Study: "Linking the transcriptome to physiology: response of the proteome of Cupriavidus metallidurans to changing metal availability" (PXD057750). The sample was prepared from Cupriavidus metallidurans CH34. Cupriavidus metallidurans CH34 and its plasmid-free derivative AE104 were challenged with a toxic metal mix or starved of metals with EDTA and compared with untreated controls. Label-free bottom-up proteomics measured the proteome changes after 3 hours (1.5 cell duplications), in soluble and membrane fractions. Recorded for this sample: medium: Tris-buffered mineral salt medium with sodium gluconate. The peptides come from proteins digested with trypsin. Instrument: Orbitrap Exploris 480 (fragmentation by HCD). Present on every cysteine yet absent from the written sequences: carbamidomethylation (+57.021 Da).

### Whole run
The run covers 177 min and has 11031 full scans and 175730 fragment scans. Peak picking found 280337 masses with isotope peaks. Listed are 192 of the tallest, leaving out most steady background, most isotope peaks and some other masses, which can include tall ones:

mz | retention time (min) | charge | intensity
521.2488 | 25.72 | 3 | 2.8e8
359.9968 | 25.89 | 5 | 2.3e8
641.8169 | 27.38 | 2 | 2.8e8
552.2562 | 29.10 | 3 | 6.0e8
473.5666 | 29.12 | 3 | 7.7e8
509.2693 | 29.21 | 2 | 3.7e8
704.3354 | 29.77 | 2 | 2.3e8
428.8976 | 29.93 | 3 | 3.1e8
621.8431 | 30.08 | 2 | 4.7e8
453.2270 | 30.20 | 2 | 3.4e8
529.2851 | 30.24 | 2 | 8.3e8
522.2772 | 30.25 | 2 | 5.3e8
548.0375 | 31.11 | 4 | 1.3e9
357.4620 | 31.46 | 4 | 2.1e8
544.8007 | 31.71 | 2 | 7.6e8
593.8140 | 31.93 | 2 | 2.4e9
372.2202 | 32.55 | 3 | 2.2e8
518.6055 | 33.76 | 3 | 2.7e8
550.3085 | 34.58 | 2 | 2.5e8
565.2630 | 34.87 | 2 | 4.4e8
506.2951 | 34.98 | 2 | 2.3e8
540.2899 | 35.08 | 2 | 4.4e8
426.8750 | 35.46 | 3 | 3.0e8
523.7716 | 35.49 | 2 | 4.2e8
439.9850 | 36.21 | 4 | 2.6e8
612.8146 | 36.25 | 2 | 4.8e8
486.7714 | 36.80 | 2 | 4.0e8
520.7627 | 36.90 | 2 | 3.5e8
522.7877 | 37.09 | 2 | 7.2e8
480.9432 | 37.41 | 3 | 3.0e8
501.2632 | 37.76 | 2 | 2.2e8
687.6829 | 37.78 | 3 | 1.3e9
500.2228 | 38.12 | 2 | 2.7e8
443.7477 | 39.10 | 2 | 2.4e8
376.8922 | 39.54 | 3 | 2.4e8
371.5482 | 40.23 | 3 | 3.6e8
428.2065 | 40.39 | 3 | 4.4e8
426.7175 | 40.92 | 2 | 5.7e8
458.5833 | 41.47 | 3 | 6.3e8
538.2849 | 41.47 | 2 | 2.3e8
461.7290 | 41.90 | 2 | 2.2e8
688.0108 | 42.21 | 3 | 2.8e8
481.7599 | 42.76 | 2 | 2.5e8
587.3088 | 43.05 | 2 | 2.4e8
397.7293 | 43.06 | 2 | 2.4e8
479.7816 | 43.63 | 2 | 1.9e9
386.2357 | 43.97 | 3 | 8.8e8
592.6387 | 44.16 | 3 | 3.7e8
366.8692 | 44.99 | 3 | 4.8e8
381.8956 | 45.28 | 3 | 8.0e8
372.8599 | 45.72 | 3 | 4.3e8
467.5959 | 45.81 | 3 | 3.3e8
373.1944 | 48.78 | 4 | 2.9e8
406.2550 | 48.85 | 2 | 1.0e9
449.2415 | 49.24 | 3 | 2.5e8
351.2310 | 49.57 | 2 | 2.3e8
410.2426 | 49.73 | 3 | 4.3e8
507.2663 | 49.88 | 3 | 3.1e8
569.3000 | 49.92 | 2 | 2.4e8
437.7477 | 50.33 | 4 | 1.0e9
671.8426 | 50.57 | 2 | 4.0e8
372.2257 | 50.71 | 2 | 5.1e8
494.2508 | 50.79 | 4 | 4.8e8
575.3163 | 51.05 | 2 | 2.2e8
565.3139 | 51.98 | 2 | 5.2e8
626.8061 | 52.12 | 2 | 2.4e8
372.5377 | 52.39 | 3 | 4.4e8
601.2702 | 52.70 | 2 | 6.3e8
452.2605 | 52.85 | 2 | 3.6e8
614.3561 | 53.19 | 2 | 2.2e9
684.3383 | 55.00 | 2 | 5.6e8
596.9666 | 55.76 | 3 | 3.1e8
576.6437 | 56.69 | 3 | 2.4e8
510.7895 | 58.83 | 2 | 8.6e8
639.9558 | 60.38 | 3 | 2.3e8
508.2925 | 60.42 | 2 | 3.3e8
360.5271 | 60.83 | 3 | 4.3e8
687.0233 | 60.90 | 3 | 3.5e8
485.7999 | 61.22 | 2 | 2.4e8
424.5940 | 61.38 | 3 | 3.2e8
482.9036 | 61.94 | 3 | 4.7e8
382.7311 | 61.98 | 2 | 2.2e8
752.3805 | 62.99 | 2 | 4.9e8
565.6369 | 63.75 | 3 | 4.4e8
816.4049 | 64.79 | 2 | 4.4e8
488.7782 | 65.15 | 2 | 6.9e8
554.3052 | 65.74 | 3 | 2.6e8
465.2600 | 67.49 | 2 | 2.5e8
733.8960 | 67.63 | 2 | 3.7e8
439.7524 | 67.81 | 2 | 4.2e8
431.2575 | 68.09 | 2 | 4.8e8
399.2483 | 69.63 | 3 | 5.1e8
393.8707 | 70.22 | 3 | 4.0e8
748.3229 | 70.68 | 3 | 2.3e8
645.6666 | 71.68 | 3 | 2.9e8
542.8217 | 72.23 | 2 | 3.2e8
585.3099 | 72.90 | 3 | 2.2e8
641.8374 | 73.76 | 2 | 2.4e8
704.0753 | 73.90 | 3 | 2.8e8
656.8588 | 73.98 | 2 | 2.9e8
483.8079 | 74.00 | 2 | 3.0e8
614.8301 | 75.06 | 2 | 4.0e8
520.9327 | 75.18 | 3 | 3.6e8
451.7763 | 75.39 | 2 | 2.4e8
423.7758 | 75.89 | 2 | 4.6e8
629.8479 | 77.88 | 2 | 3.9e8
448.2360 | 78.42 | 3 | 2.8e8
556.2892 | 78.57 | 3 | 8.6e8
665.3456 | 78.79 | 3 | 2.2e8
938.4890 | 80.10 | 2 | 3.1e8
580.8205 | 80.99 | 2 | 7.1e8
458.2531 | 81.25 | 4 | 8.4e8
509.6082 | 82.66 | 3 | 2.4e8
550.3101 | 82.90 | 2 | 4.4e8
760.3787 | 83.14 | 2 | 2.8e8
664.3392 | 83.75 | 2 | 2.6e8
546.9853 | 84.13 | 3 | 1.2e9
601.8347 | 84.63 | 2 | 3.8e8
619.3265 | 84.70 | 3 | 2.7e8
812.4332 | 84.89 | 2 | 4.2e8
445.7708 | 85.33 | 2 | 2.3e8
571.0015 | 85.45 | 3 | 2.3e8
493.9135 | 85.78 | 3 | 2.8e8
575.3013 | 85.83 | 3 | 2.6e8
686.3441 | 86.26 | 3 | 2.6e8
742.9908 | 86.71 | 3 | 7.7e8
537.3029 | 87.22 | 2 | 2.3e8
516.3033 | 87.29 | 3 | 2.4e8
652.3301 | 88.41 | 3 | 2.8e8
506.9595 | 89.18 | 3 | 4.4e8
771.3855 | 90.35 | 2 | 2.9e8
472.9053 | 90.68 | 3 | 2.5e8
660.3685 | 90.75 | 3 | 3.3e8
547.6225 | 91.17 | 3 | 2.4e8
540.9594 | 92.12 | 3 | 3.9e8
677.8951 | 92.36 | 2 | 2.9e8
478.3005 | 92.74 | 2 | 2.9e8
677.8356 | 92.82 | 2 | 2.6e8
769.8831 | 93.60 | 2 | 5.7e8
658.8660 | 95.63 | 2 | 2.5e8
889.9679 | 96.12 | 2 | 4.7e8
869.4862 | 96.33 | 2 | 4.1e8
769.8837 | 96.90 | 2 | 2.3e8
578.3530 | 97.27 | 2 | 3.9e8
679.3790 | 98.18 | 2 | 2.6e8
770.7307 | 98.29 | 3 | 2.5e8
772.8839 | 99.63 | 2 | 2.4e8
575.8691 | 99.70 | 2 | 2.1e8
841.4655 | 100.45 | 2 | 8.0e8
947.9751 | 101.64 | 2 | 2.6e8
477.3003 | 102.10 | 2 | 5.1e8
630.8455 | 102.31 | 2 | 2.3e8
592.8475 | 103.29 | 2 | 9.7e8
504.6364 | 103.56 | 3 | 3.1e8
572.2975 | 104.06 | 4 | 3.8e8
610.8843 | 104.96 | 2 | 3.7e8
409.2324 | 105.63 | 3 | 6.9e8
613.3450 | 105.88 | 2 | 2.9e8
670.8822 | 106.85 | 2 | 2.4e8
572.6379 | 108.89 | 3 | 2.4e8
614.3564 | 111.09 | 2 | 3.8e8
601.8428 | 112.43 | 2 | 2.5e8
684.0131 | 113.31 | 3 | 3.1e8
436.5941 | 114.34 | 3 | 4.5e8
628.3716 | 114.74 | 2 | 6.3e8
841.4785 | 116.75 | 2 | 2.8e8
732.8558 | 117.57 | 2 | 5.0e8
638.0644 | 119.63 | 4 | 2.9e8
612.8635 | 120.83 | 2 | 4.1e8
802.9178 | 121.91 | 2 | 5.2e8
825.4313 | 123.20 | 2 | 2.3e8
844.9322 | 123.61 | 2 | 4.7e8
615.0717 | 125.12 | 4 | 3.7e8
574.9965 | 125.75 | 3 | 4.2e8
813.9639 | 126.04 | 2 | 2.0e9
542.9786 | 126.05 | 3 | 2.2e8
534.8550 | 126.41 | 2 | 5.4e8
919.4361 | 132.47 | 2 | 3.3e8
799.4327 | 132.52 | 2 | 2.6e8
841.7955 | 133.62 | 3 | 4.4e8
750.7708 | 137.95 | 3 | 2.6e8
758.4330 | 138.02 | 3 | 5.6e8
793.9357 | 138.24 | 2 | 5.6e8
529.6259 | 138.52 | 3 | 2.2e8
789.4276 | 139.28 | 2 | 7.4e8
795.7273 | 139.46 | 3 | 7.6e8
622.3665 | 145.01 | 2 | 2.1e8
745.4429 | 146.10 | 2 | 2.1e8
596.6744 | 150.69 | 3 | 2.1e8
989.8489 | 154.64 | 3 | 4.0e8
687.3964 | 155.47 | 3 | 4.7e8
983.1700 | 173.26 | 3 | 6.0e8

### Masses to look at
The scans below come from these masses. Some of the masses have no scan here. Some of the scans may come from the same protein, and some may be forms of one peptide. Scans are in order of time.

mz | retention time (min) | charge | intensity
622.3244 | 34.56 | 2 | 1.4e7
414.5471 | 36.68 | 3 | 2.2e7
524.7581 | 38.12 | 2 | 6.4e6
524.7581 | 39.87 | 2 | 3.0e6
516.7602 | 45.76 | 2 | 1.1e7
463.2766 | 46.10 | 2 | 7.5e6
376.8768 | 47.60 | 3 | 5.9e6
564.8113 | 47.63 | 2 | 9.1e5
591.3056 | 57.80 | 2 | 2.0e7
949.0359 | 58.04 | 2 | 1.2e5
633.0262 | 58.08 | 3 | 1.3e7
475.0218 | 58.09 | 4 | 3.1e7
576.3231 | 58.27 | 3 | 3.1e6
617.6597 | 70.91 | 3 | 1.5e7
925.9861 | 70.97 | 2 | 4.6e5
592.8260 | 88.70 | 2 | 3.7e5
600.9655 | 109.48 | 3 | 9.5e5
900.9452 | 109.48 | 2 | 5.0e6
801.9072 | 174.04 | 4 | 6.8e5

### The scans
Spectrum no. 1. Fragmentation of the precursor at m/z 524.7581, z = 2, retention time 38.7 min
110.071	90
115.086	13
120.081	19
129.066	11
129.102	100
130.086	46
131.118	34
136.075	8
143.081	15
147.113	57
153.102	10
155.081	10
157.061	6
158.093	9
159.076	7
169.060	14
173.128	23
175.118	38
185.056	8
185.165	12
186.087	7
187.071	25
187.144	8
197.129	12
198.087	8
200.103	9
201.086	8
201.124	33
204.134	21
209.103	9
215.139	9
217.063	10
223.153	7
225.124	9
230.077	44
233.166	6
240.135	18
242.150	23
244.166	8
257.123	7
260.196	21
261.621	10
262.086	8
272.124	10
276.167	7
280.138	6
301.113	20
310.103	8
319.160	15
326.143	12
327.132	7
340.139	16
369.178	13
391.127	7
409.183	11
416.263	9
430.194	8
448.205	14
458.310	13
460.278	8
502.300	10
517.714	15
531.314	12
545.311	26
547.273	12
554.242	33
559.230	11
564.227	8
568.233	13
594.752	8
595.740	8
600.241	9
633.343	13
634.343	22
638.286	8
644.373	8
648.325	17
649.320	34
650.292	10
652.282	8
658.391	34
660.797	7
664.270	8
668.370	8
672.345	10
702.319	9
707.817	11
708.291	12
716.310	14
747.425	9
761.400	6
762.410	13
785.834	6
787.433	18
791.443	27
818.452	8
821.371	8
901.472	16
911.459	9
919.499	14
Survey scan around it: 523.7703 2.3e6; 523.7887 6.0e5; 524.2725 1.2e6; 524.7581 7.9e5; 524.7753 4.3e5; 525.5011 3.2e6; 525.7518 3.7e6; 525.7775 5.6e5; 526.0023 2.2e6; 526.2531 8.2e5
Rank 1: M[Oxidation]NELEQLR
Chance of being right: 90%
What each peak is: [(175.12, "y1"), (416.26, "y3"), (545.31, "y4"), (658.39, "y5"), (787.43, "y6"), (901.47, "y7"), (262.09, "b2"), (391.13, "b3"), (158.09, "y1-NH3"), (198.09, "b2-CH4SO"), (327.13, "b3-CH4SO")]
Probable second peptide in the scan: EGVITVEDGK, 2+, precursor 523.77. Ions: y1 147.11, b2 187.07, y2 204.13, y3 319.16, y4 448.21, y5 547.27, y6 648.33

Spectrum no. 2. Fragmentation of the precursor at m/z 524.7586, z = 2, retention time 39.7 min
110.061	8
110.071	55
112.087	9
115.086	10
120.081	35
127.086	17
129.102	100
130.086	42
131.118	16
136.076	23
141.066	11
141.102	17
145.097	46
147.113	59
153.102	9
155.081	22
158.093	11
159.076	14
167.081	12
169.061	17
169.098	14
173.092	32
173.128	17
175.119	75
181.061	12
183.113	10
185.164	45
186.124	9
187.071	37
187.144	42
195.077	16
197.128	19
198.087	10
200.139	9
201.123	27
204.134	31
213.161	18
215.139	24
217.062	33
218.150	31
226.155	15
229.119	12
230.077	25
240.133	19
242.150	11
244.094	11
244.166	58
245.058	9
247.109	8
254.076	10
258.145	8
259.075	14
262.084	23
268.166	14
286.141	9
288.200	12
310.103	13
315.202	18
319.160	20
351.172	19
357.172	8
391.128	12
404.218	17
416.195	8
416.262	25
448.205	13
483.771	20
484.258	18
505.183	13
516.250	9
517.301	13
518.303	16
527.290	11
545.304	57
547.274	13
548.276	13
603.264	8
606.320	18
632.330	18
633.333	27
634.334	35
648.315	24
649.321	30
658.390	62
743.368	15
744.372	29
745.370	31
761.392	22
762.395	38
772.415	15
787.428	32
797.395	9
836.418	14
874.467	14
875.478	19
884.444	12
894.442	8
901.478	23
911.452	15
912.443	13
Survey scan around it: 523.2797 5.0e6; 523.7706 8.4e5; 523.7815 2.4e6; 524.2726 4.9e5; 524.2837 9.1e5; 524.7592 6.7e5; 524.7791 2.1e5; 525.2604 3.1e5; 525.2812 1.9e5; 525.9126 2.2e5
Same precursor as scan 1. Shared peaks include scan 1's b2, b3, y1, y3, y4, y5, y6 and y7.
Rank 1: M[Oxidation]NELEQLR
Chance of being right: 99%
What each peak is: [(175.12, "y1"), (288.20, "y2"), (416.26, "y3"), (545.30, "y4"), (658.39, "y5"), (787.43, "y6"), (901.48, "y7"), (262.08, "b2"), (391.13, "b3"), (158.09, "y1-NH3"), (527.29, "y4-H2O"), (884.44, "y7-NH3"), (198.09, "b2-CH4SO"), (245.06, "b2-NH3"), (516.25, "prec-NH3++"), (112.09, "R-NH3 immonium")]

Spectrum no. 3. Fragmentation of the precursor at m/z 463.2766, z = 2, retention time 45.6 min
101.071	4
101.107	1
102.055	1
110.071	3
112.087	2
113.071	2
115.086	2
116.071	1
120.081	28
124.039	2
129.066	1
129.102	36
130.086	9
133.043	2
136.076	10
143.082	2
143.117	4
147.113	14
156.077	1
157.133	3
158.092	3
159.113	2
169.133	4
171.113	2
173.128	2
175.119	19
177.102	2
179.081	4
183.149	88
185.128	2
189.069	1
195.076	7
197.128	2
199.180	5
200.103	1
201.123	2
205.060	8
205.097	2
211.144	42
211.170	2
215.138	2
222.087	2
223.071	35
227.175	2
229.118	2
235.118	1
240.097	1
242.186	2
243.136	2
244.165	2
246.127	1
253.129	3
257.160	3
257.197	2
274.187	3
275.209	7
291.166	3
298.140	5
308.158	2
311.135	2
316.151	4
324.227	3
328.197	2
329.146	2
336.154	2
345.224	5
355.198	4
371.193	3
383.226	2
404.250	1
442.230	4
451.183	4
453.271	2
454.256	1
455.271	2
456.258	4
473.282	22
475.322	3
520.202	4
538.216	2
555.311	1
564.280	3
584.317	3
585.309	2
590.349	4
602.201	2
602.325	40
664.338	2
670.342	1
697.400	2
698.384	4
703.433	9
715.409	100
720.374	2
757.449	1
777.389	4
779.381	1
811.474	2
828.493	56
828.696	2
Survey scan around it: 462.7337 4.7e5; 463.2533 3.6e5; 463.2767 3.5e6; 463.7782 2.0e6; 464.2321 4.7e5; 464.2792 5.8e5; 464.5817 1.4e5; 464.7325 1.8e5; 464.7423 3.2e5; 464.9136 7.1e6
Rank 1: PLLEQAVR
Chance of being right: 99%
What each peak is: [(175.12, "y1"), (274.19, "y2"), (345.22, "y3"), (473.28, "y4"), (602.33, "y5"), (715.41, "y6"), (828.49, "y7"), (211.14, "b2"), (324.23, "b3"), (453.27, "b4"), (158.09, "y1-NH3"), (257.16, "y2-NH3"), (328.20, "y3-NH3"), (455.27, "y4-H2O"), (456.26, "y4-NH3"), (584.32, "y5-H2O"), (697.40, "y6-H2O"), (698.38, "y6-NH3"), (183.15, "a2"), (143.12, "int AV-CO"), (171.11, "int AV"), (199.18, "int LL-CO"), (200.10, "int QA"), (215.14, "int LE-CO"), (227.18, "int LL"), (243.14, "int LE"), (311.14, "int EQA-H2O"), (329.15, "int EQA"), (371.19, "int LEQ"), (442.23, "int LEQA"), (101.07, "Q immonium"), (102.06, "E immonium"), (112.09, "R-NH3 immonium")]

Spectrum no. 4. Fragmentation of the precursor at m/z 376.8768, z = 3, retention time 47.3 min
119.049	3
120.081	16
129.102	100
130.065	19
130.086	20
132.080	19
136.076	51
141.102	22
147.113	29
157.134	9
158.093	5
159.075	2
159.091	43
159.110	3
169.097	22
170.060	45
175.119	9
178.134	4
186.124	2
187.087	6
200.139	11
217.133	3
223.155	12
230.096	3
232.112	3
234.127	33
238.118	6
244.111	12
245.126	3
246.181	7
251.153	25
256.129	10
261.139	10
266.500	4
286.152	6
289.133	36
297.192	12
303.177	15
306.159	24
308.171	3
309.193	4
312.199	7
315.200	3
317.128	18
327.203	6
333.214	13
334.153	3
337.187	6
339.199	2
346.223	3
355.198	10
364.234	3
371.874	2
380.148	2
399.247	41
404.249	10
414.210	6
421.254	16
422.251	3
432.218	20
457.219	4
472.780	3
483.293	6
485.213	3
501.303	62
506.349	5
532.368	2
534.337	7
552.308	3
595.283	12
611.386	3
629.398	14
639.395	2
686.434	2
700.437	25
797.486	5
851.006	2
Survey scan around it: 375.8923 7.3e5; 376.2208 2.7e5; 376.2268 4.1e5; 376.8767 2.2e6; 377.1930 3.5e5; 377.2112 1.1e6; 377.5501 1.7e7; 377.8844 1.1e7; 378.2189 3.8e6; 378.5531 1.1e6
Rank 1: HLIGLYEQR
Chance of being right: 99%
What each peak is: [(175.12, "y1"), (303.18, "y2"), (432.22, "y3"), (595.28, "y4"), (251.15, "b2"), (364.23, "b3"), (421.25, "b4"), (534.34, "b5"), (158.09, "y1-NH3"), (286.15, "y2-NH3"), (414.21, "y3-H2O"), (346.22, "b3-H2O"), (223.16, "a2"), (136.08, "Y immonium")]

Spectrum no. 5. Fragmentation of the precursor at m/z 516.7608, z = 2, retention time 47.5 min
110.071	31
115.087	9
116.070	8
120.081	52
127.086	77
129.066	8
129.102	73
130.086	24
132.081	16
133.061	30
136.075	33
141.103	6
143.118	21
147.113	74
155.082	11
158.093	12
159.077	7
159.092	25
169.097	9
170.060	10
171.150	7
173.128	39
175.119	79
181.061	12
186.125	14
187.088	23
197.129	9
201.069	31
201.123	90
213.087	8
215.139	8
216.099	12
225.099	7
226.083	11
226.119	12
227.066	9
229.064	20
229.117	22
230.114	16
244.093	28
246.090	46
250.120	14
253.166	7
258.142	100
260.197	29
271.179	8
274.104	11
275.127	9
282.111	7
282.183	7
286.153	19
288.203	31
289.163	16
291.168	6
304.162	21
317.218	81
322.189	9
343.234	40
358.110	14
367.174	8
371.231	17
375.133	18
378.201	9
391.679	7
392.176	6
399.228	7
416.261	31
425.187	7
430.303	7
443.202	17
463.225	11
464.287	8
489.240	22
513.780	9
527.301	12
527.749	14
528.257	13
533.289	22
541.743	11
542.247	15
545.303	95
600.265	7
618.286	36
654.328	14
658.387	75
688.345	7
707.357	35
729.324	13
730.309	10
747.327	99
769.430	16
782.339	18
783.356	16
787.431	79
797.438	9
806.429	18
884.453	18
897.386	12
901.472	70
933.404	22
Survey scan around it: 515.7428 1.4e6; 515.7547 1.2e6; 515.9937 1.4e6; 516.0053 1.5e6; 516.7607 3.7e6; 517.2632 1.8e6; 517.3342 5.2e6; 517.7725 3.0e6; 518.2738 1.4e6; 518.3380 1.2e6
Relative to scan 1, the neutral mass is about 15.99 Da lighter. Recurring here: that scan's y1, y3, y4, y5, y6 and y7. Shifted by that mass: that scan's b2 to 246.09, b3 to 375.13.
Rank 1: MNELEQLR
Chance of being right: 99%
What each peak is: [(175.12, "y1"), (288.20, "y2"), (416.26, "y3"), (545.30, "y4"), (658.39, "y5"), (787.43, "y6"), (901.47, "y7"), (246.09, "b2"), (375.13, "b3"), (158.09, "y1-NH3"), (271.18, "y2-NH3"), (884.45, "y7-NH3"), (229.06, "b2-NH3"), (358.11, "b3-NH3")]

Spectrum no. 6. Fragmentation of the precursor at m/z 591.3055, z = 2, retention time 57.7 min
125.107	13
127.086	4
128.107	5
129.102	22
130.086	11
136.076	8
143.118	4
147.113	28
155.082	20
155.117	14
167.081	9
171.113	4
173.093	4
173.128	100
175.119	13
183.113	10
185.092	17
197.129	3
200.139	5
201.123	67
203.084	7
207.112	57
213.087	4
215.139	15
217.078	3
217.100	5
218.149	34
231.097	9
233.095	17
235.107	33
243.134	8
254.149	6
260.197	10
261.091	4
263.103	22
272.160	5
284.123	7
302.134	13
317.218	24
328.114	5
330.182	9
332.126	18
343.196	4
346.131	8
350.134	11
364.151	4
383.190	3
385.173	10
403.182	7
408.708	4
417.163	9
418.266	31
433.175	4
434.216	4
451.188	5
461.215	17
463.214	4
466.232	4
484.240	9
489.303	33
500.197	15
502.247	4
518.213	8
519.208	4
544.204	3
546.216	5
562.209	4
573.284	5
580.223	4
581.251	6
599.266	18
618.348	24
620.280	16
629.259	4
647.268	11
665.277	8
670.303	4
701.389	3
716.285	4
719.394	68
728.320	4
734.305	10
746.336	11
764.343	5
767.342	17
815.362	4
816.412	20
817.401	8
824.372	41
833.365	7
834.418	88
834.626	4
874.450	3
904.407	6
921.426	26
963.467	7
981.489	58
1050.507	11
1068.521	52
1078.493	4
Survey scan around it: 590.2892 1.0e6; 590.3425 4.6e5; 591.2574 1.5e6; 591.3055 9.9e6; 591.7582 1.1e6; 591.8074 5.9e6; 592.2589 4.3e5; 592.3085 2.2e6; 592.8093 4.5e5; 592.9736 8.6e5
Rank 1: LSFDTEATVAK
Chance of being right: 99%
What each peak is: [(147.11, "y1"), (218.15, "y2"), (317.22, "y3"), (418.27, "y4"), (489.30, "y5"), (618.35, "y6"), (719.39, "y7"), (834.42, "y8"), (981.49, "y9"), (1068.52, "y10"), (201.12, "b2"), (463.21, "b4"), (764.34, "b7"), (129.10, "y1-H2O"), (130.09, "y1-NH3"), (200.14, "y2-H2O"), (701.39, "y7-H2O"), (816.41, "y8-H2O"), (817.40, "y8-NH3"), (408.71, "y8-H2O++"), (1050.51, "y10-H2O"), (183.11, "b2-H2O"), (330.18, "b3-H2O"), (746.34, "b7-H2O"), (173.13, "a2"), (143.12, "int VA-CO"), (155.08, "int AT-H2O"), (171.11, "int VA"), (173.09, "int AT"), (207.11, "int SF-CO"), (213.09, "int TE-H2O"), (231.10, "int TE"), (235.11, "int SF"), (254.15, "int ATV-H2O"), (263.10, "int FD"), (272.16, "int ATV"), (284.12, "int TEA-H2O"), (302.13, "int TEA"), (332.13, "int SFD-H2O"), (343.20, "int ATVA"), (350.13, "int SFD"), (364.15, "int FDT"), (403.18, "int TEAT"), (417.16, "int DTEA")]
Probable second peptide in the scan: EMPGFGEQMR, 2+, precursor 591.26. Ions: y1 175.12, b2 261.09, y3 434.22, y5 620.28, y7 824.37, y8 921.43

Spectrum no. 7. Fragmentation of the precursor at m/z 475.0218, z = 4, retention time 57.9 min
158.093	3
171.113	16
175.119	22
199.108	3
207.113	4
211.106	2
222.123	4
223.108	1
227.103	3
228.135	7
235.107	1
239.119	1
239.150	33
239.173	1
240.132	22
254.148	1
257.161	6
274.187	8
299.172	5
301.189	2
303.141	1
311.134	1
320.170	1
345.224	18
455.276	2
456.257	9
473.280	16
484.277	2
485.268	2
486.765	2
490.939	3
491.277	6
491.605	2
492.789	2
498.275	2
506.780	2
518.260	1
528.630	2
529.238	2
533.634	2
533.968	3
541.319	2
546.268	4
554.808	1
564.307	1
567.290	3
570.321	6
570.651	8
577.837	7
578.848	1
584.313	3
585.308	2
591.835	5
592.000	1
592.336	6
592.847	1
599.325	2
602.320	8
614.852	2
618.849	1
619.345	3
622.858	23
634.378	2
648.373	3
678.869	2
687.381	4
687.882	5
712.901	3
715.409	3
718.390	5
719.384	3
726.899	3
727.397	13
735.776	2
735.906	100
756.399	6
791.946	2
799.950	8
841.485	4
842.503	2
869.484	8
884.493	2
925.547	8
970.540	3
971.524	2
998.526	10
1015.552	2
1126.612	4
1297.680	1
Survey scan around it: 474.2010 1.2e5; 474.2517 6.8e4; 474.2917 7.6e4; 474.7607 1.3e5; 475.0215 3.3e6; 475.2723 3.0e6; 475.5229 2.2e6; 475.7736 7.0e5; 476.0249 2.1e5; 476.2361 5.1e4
Against scan 3, this peptide measures about 971.52 Da heavier. The peaks in common include scan 3's y1, y2, y3, y4, y5 and y6.
Rank 1: AVQKPEYRPLLEQAVR
Chance of being right: 99%
What each peak is: [(175.12, "y1"), (274.19, "y2"), (345.22, "y3"), (473.28, "y4"), (602.32, "y5"), (715.41, "y6"), (925.55, "y8"), (622.86, "y10++"), (687.38, "y11++"), (735.91, "y12++"), (490.94, "y12+++"), (799.95, "y13++"), (533.63, "y13+++"), (171.11, "b2"), (299.17, "b3"), (486.77, "b8++"), (591.84, "b10++"), (648.37, "b11++"), (712.90, "b12++"), (158.09, "y1-NH3"), (257.16, "y2-NH3"), (456.26, "y4-NH3"), (584.31, "y5-H2O"), (678.87, "y11-NH3++"), (726.90, "y12-H2O++"), (727.40, "y12-NH3++"), (254.15, "b5-NH3++"), (199.11, "int PE-CO"), (227.10, "int PE"), (228.14, "int VQ"), (320.17, "int YR"), (484.28, "int LLEQ"), (518.26, "int KPEY"), (546.27, "int PEYR"), (756.40, "int PEYRPL"), (491.28, "y12+++ isotope"), (533.97, "y13+++ isotope"), (592.34, "b10++ isotope"), (687.88, "y11++ isotope")]

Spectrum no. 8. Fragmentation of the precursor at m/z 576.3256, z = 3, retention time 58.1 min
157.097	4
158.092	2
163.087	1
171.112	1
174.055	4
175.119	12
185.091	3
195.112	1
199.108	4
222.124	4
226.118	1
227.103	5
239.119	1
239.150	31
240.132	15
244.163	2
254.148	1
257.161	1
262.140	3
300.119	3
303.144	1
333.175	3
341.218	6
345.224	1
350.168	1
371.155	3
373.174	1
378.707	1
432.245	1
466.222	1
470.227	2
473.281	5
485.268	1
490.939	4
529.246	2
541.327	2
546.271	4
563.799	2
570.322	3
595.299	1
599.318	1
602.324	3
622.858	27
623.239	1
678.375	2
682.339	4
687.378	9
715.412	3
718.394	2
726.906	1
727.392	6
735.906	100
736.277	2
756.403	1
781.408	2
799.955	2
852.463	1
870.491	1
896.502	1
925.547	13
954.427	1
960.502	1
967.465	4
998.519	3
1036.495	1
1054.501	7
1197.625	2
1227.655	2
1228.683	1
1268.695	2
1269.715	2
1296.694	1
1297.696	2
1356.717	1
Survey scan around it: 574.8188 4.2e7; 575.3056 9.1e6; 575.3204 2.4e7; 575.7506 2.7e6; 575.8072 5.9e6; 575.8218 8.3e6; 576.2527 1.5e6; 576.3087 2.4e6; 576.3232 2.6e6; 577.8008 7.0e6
Against scan 7, the neutral mass is about 170.10 Da lighter. Shared peaks include that scan's y5, y6, y8, y10++, y11++, y12++, y12+++ and y13++.
Rank 1: QKPEYRPLLEQAVR
Chance of being right: 99%
What each peak is: [(175.12, "y1"), (345.22, "y3"), (473.28, "y4"), (602.32, "y5"), (715.41, "y6"), (925.55, "y8"), (541.33, "y9++"), (622.86, "y10++"), (687.38, "y11++"), (735.91, "y12++"), (490.94, "y12+++"), (799.96, "y13++"), (257.16, "b2"), (727.39, "b12++"), (158.09, "y1-NH3"), (1356.72, "y11-NH3"), (678.38, "y11-H2O++"), (726.91, "y12-H2O++"), (239.15, "b2-H2O"), (240.13, "b2-NH3"), (718.39, "b12-H2O++"), (570.32, "prec-H2O+++"), (171.11, "int AV"), (199.11, "int PE-CO"), (227.10, "int PE"), (546.27, "int PEYR"), (756.40, "int PEYRPL")]

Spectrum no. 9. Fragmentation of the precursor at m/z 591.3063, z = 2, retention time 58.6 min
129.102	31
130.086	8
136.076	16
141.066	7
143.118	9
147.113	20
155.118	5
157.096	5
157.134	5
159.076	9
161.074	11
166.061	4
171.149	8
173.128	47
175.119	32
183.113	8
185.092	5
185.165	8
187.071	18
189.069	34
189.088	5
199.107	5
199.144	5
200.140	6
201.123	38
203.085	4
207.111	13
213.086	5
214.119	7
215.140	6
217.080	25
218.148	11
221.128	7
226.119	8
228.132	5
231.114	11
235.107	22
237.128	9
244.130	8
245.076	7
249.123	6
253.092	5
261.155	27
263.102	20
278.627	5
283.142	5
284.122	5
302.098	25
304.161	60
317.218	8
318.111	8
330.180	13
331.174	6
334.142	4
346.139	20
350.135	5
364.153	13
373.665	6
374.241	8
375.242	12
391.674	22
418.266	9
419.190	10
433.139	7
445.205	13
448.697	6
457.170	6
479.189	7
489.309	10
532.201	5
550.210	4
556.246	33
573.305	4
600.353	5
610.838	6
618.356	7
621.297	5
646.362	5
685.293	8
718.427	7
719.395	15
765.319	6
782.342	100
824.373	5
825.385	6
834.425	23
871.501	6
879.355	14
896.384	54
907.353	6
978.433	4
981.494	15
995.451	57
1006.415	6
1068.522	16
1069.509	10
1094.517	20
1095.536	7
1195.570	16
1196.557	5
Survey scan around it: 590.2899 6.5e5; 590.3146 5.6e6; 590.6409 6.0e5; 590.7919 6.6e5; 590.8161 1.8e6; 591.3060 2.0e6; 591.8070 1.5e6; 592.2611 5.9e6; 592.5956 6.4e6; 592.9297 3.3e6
Same precursor as scan 6. Recurring here: scan 6's y3, y4, y5, y6, y7, y8, y9 and y10.
Rank 1: LSFDTEATVAK
Chance of being right: 99%
What each peak is: [(147.11, "y1"), (218.15, "y2"), (317.22, "y3"), (418.27, "y4"), (489.31, "y5"), (618.36, "y6"), (719.40, "y7"), (834.43, "y8"), (981.49, "y9"), (1068.52, "y10"), (201.12, "b2"), (129.10, "y1-H2O"), (130.09, "y1-NH3"), (200.14, "y2-H2O"), (183.11, "b2-H2O"), (330.18, "b3-H2O"), (445.21, "b4-H2O"), (173.13, "a2")]
Probable second peptide in the scan: MGEDFTVVNPEHDER, 3+, precursor 592.26. Ions: y1 175.12, b2 189.07, y2 304.16, b3 318.11, y3 419.19, b4 433.14, y4 556.25, y5 685.29, y6 782.34, y7 896.38, y8 995.45, y9 1094.52, y10 1195.57

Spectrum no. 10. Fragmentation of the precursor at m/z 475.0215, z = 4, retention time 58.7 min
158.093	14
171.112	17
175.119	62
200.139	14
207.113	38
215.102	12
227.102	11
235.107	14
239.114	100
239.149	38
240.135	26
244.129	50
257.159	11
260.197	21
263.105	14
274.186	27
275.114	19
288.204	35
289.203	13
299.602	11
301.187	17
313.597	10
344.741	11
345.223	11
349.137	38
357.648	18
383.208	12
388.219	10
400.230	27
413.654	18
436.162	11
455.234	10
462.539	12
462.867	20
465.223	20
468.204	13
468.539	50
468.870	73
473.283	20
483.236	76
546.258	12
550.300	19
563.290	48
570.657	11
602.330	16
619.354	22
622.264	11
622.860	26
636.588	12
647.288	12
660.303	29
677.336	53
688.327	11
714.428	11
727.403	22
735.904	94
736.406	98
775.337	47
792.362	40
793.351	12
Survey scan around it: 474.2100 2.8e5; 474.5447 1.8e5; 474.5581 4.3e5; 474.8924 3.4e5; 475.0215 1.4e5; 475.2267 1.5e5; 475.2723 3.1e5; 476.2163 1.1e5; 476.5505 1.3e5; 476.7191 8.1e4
The same precursor as scan 7. Shared peaks include scan 7's b2, y1, y2, y3, y4, y5, y10++ and y12++.
Rank 1: AVQKPEYRPLLEQAVR
Chance of being right: 99%
What each peak is: [(175.12, "y1"), (274.19, "y2"), (345.22, "y3"), (473.28, "y4"), (602.33, "y5"), (622.86, "y10++"), (735.90, "y12++"), (171.11, "b2"), (158.09, "y1-NH3"), (257.16, "y2-NH3"), (736.41, "y12++ isotope")]

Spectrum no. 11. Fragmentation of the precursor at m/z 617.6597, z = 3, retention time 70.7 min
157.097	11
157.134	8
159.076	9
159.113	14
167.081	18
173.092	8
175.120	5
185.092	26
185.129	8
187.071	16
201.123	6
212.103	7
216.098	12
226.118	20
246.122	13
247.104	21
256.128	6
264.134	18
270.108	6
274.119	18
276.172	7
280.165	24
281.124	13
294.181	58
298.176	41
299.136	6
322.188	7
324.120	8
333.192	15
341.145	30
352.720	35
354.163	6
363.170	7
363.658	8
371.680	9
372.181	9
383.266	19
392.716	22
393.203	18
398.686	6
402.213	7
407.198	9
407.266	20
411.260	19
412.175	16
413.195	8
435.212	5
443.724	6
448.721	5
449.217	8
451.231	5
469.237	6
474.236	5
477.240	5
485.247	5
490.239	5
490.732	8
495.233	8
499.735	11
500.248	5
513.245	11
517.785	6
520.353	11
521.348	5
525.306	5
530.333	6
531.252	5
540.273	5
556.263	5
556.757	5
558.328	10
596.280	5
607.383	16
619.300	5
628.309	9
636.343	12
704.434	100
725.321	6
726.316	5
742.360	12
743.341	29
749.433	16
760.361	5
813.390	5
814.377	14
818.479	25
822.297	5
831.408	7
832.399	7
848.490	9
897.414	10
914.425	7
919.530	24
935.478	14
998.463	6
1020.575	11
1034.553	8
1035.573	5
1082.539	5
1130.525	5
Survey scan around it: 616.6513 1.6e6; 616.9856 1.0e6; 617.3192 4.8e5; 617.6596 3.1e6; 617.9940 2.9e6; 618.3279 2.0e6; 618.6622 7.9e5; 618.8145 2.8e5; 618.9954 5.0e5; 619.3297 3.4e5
Rank 1: QYKPQDATTNPSLIFK
Chance of being right: 99%
What each peak is: [(294.18, "y2"), (407.27, "y3"), (520.35, "y4"), (607.38, "y5"), (704.43, "y6"), (352.72, "y6++"), (818.48, "y7"), (919.53, "y8"), (1020.58, "y9"), (760.36, "b6"), (831.41, "b7"), (276.17, "y2-H2O"), (274.12, "b2-H2O"), (402.21, "b3-H2O"), (500.25, "b4-NH3"), (628.31, "b5-NH3"), (742.36, "b6-H2O"), (743.34, "b6-NH3"), (371.68, "b6-H2O++"), (813.39, "b7-H2O"), (814.38, "b7-NH3"), (407.20, "b7-H2O++"), (914.43, "b8-H2O"), (1130.53, "b10-NH3"), (264.13, "a2"), (280.17, "int PSL-H2O"), (281.12, "int NPS-H2O"), (298.18, "int PSL"), (299.14, "int NPS"), (341.15, "int PQD"), (411.26, "int PSLI"), (558.33, "int PSLIF")]

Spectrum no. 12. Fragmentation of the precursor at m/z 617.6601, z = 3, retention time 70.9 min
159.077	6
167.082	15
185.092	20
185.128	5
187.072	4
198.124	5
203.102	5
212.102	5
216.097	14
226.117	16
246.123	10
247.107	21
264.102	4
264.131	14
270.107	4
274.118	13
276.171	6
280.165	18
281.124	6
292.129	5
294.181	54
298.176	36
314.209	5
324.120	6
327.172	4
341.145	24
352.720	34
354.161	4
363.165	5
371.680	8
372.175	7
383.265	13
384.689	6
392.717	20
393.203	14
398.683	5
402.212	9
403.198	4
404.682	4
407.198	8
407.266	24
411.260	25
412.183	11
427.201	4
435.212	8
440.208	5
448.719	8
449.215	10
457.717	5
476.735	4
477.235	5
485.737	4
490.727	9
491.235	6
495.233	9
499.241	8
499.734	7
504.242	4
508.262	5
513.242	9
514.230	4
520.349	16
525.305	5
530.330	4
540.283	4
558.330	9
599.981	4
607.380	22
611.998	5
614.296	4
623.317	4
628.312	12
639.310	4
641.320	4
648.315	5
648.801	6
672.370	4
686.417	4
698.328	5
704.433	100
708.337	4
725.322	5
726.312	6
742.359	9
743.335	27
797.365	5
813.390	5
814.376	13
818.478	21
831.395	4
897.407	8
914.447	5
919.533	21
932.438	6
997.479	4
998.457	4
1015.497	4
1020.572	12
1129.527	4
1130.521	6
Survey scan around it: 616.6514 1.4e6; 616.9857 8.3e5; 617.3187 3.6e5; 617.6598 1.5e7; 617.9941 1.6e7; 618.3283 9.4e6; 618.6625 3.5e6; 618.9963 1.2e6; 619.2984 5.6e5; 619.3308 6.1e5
The same precursor as scan 11 and at about the same time. The peaks in common include that scan's y3, y4, y5, y6, y6++, y7, y8 and y9.
Rank 1: QYKPQDATTNPSLIFK
Chance of being right: 99%
What each peak is: [(294.18, "y2"), (407.27, "y3"), (520.35, "y4"), (607.38, "y5"), (704.43, "y6"), (352.72, "y6++"), (818.48, "y7"), (919.53, "y8"), (1020.57, "y9"), (292.13, "b2"), (831.40, "b7"), (932.44, "b8"), (276.17, "y2-H2O"), (686.42, "y6-H2O"), (274.12, "b2-H2O"), (402.21, "b3-H2O"), (403.20, "b3-NH3"), (628.31, "b5-NH3"), (742.36, "b6-H2O"), (743.34, "b6-NH3"), (371.68, "b6-H2O++"), (372.18, "b6-NH3++"), (813.39, "b7-H2O"), (814.38, "b7-NH3"), (407.20, "b7-H2O++"), (914.45, "b8-H2O"), (457.72, "b8-H2O++"), (1129.53, "b10-H2O"), (1130.52, "b10-NH3"), (264.13, "a2"), (159.08, "int DA-CO"), (167.08, "int PS-H2O"), (185.09, "int PS"), (187.07, "int DA"), (198.12, "int PQ-CO"), (203.10, "int TT"), (212.10, "int NP"), (216.10, "int TN"), (226.12, "int PQ"), (280.17, "int PSL-H2O"), (298.18, "int PSL"), (314.21, "int SLI"), (341.15, "int PQD"), (411.26, "int PSLI"), (412.18, "int PQDA"), (558.33, "int PSLIF")]

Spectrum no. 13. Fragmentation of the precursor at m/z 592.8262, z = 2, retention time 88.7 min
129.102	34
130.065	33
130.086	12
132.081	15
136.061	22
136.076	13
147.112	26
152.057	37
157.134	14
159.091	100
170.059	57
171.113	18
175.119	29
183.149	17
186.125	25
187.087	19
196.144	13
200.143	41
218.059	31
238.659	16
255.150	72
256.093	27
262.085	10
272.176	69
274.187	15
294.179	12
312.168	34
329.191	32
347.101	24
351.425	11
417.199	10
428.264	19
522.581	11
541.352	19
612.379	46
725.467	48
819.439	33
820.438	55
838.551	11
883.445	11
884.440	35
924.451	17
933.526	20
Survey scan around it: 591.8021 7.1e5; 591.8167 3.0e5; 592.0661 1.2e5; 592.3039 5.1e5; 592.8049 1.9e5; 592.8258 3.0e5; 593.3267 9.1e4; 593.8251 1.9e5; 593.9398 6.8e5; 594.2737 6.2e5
Rank 1: GCEILAIVPGR
Chance of being right: 99%
What each peak is: [(175.12, "y1"), (329.19, "y3"), (428.26, "y4"), (541.35, "y5"), (612.38, "y6"), (725.47, "y7"), (838.55, "y8"), (218.06, "b2"), (347.10, "b3"), (312.17, "y3-NH3")]

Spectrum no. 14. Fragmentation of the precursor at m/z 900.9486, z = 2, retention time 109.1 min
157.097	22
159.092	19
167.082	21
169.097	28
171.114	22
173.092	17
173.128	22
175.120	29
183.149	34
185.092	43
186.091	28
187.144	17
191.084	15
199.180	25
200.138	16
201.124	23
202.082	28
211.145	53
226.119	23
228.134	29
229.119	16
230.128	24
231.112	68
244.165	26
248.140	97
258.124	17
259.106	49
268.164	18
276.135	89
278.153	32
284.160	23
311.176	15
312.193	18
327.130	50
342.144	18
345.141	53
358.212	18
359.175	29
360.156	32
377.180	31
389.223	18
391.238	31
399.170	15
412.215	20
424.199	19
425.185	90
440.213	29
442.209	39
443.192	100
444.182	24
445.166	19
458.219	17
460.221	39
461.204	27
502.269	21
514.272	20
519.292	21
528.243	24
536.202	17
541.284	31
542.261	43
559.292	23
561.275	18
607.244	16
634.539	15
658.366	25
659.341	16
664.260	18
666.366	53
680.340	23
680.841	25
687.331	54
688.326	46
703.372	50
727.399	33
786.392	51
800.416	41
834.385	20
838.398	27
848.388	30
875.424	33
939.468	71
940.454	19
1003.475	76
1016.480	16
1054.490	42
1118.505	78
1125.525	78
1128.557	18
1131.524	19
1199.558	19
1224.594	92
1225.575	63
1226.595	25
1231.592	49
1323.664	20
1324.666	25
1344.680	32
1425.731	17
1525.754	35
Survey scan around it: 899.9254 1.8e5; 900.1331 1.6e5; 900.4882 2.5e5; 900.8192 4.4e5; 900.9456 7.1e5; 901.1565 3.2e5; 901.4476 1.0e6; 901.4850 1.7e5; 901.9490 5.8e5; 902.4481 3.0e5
Rank 1: QFTTVVADTGDFQLMK
Chance of being right: 99%
What each peak is: [(278.15, "y2"), (391.24, "y3"), (519.29, "y4"), (666.37, "y5"), (939.47, "y8"), (1054.49, "y9"), (1125.53, "y10"), (1224.59, "y11"), (1323.66, "y12"), (1525.75, "y14"), (276.14, "b2"), (377.18, "b3"), (502.27, "y4-NH3"), (258.12, "b2-H2O"), (259.11, "b2-NH3"), (359.18, "b3-H2O"), (360.16, "b3-NH3"), (460.22, "b4-H2O"), (461.20, "b4-NH3"), (559.29, "b5-H2O"), (659.34, "b6-NH3"), (1003.48, "b10-NH3"), (1118.51, "b11-NH3"), (248.14, "a2"), (345.14, "int ADTG"), (1324.67, "y12 isotope")]

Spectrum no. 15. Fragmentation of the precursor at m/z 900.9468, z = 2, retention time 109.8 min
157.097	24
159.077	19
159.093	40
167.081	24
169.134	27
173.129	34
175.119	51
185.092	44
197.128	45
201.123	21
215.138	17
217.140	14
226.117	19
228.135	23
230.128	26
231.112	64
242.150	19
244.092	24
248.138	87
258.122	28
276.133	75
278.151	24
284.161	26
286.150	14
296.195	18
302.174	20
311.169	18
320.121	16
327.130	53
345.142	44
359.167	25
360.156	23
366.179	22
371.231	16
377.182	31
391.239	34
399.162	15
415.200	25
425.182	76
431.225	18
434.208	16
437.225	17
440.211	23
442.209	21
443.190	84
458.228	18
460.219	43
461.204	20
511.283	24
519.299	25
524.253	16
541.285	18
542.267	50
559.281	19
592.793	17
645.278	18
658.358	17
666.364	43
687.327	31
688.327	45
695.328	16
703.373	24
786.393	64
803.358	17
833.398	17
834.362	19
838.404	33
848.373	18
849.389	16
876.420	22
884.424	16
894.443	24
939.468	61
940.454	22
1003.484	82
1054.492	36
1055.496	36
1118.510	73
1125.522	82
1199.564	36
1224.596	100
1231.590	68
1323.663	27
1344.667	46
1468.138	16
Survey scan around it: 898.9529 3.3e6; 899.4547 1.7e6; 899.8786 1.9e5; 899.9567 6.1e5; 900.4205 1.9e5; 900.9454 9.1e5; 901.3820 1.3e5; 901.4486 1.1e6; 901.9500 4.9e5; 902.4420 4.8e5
The same precursor as scan 14. The peaks in common include scan 14's y3, y4, y5, y8, y9, y10, y11 and y12.
Rank 1: QFTTVVADTGDFQLMK
Chance of being right: 99%
What each peak is: [(278.15, "y2"), (391.24, "y3"), (519.30, "y4"), (666.36, "y5"), (838.40, "y7"), (939.47, "y8"), (1054.49, "y9"), (1125.52, "y10"), (1224.60, "y11"), (1323.66, "y12"), (276.13, "b2"), (377.18, "b3"), (258.12, "b2-H2O"), (359.17, "b3-H2O"), (360.16, "b3-NH3"), (460.22, "b4-H2O"), (461.20, "b4-NH3"), (559.28, "b5-H2O"), (658.36, "b6-H2O"), (1003.48, "b10-NH3"), (1118.51, "b11-NH3"), (248.14, "a2"), (284.16, "int TTV-H2O"), (302.17, "int TTV"), (345.14, "int ADTG"), (371.23, "int TVVA"), (1055.50, "y9 isotope")]

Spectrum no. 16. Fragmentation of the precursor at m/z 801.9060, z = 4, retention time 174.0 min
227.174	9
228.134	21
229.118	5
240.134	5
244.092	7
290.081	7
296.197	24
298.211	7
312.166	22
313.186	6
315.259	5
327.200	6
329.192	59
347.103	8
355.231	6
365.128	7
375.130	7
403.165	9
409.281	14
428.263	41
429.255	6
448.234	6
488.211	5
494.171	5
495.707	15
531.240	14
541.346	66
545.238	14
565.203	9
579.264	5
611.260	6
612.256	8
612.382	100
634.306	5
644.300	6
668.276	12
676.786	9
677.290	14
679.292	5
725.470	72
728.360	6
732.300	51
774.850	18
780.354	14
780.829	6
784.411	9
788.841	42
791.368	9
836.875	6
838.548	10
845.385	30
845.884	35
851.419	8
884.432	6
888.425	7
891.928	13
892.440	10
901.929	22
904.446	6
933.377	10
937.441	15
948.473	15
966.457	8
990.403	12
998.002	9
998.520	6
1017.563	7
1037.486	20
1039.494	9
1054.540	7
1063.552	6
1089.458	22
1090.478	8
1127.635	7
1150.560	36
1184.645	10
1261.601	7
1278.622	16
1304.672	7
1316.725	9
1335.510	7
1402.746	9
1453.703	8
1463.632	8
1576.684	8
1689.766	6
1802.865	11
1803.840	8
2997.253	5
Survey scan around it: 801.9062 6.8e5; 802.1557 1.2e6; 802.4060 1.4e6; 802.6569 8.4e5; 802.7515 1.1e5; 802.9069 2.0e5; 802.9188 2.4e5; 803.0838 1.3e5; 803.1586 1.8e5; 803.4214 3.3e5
Compared with scan 13, this peptide measures about 2019.96 Da heavier. The peaks in common include scan 13's y3, y4, y5, y6, y7 and y8.
Rank 1: DHHGNSGLDGVMDQLLIAFGCEILAIVPGR
Chance of being right: 99%
What each peak is: [(329.19, "y3"), (428.26, "y4"), (541.35, "y5"), (612.38, "y6"), (725.47, "y7"), (838.55, "y8"), (1127.64, "y10"), (1184.65, "y11"), (1402.75, "y13"), (933.38, "b9"), (990.40, "b10"), (495.71, "b10++"), (1089.46, "b11"), (545.24, "b11++"), (668.28, "b13++"), (732.30, "b14++"), (1576.68, "b15"), (788.84, "b15++"), (1689.77, "b16"), (845.39, "b16++"), (1802.87, "b17"), (901.93, "b17++"), (937.44, "b18++"), (1039.49, "b20++"), (312.17, "y3-NH3"), (836.88, "b16-NH3++"), (227.17, "int LL"), (229.12, "int LD"), (244.09, "int DQ"), (290.08, "int CE"), (298.21, "int LIA"), (347.10, "int GCE"), (355.23, "int QLL"), (365.13, "int FGC"), (403.17, "int CEI"), (494.17, "int FGCE"), (845.88, "b16++ isotope")]

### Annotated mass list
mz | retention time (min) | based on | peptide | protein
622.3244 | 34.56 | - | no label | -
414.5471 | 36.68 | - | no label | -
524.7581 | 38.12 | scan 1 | M[Oxidation]NELEQLR | tal
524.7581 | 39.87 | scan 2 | M[Oxidation]NELEQLR | tal
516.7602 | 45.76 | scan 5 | MNELEQLR | tal
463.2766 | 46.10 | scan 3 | PLLEQAVR | tal
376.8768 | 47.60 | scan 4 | HLIGLYEQR | tal
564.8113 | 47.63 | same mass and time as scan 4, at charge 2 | HLIGLYEQR | tal
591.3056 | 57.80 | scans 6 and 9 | LSFDTEATVAK | tal
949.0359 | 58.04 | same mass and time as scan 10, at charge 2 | AVQKPEYRPLLEQAVR | tal
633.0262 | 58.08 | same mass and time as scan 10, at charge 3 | AVQKPEYRPLLEQAVR | tal
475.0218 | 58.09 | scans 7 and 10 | AVQKPEYRPLLEQAVR | tal
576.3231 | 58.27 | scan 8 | QKPEYRPLLEQAVR | tal
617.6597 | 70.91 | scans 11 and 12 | QYKPQDATTNPSLIFK | tal
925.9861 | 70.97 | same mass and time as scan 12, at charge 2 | QYKPQDATTNPSLIFK | tal
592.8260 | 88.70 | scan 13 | GCEILAIVPGR | tal
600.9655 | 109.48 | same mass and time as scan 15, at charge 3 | QFTTVVADTGDFQLMK | tal
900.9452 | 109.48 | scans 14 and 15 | QFTTVVADTGDFQLMK | tal
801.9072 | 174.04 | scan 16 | DHHGNSGLDGVMDQLLIAFGCEILAIVPGR | tal

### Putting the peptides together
- Scans 1, 2, 3, 4, 5, 6, 7, 8, 9, 10, 11, 12, 13, 14, 15 and 16: 10 peptides of Transaldolase (tal, Q1LLK8). These scans cover residues 1-86, 95-105 and 108-116 of its 318 residues.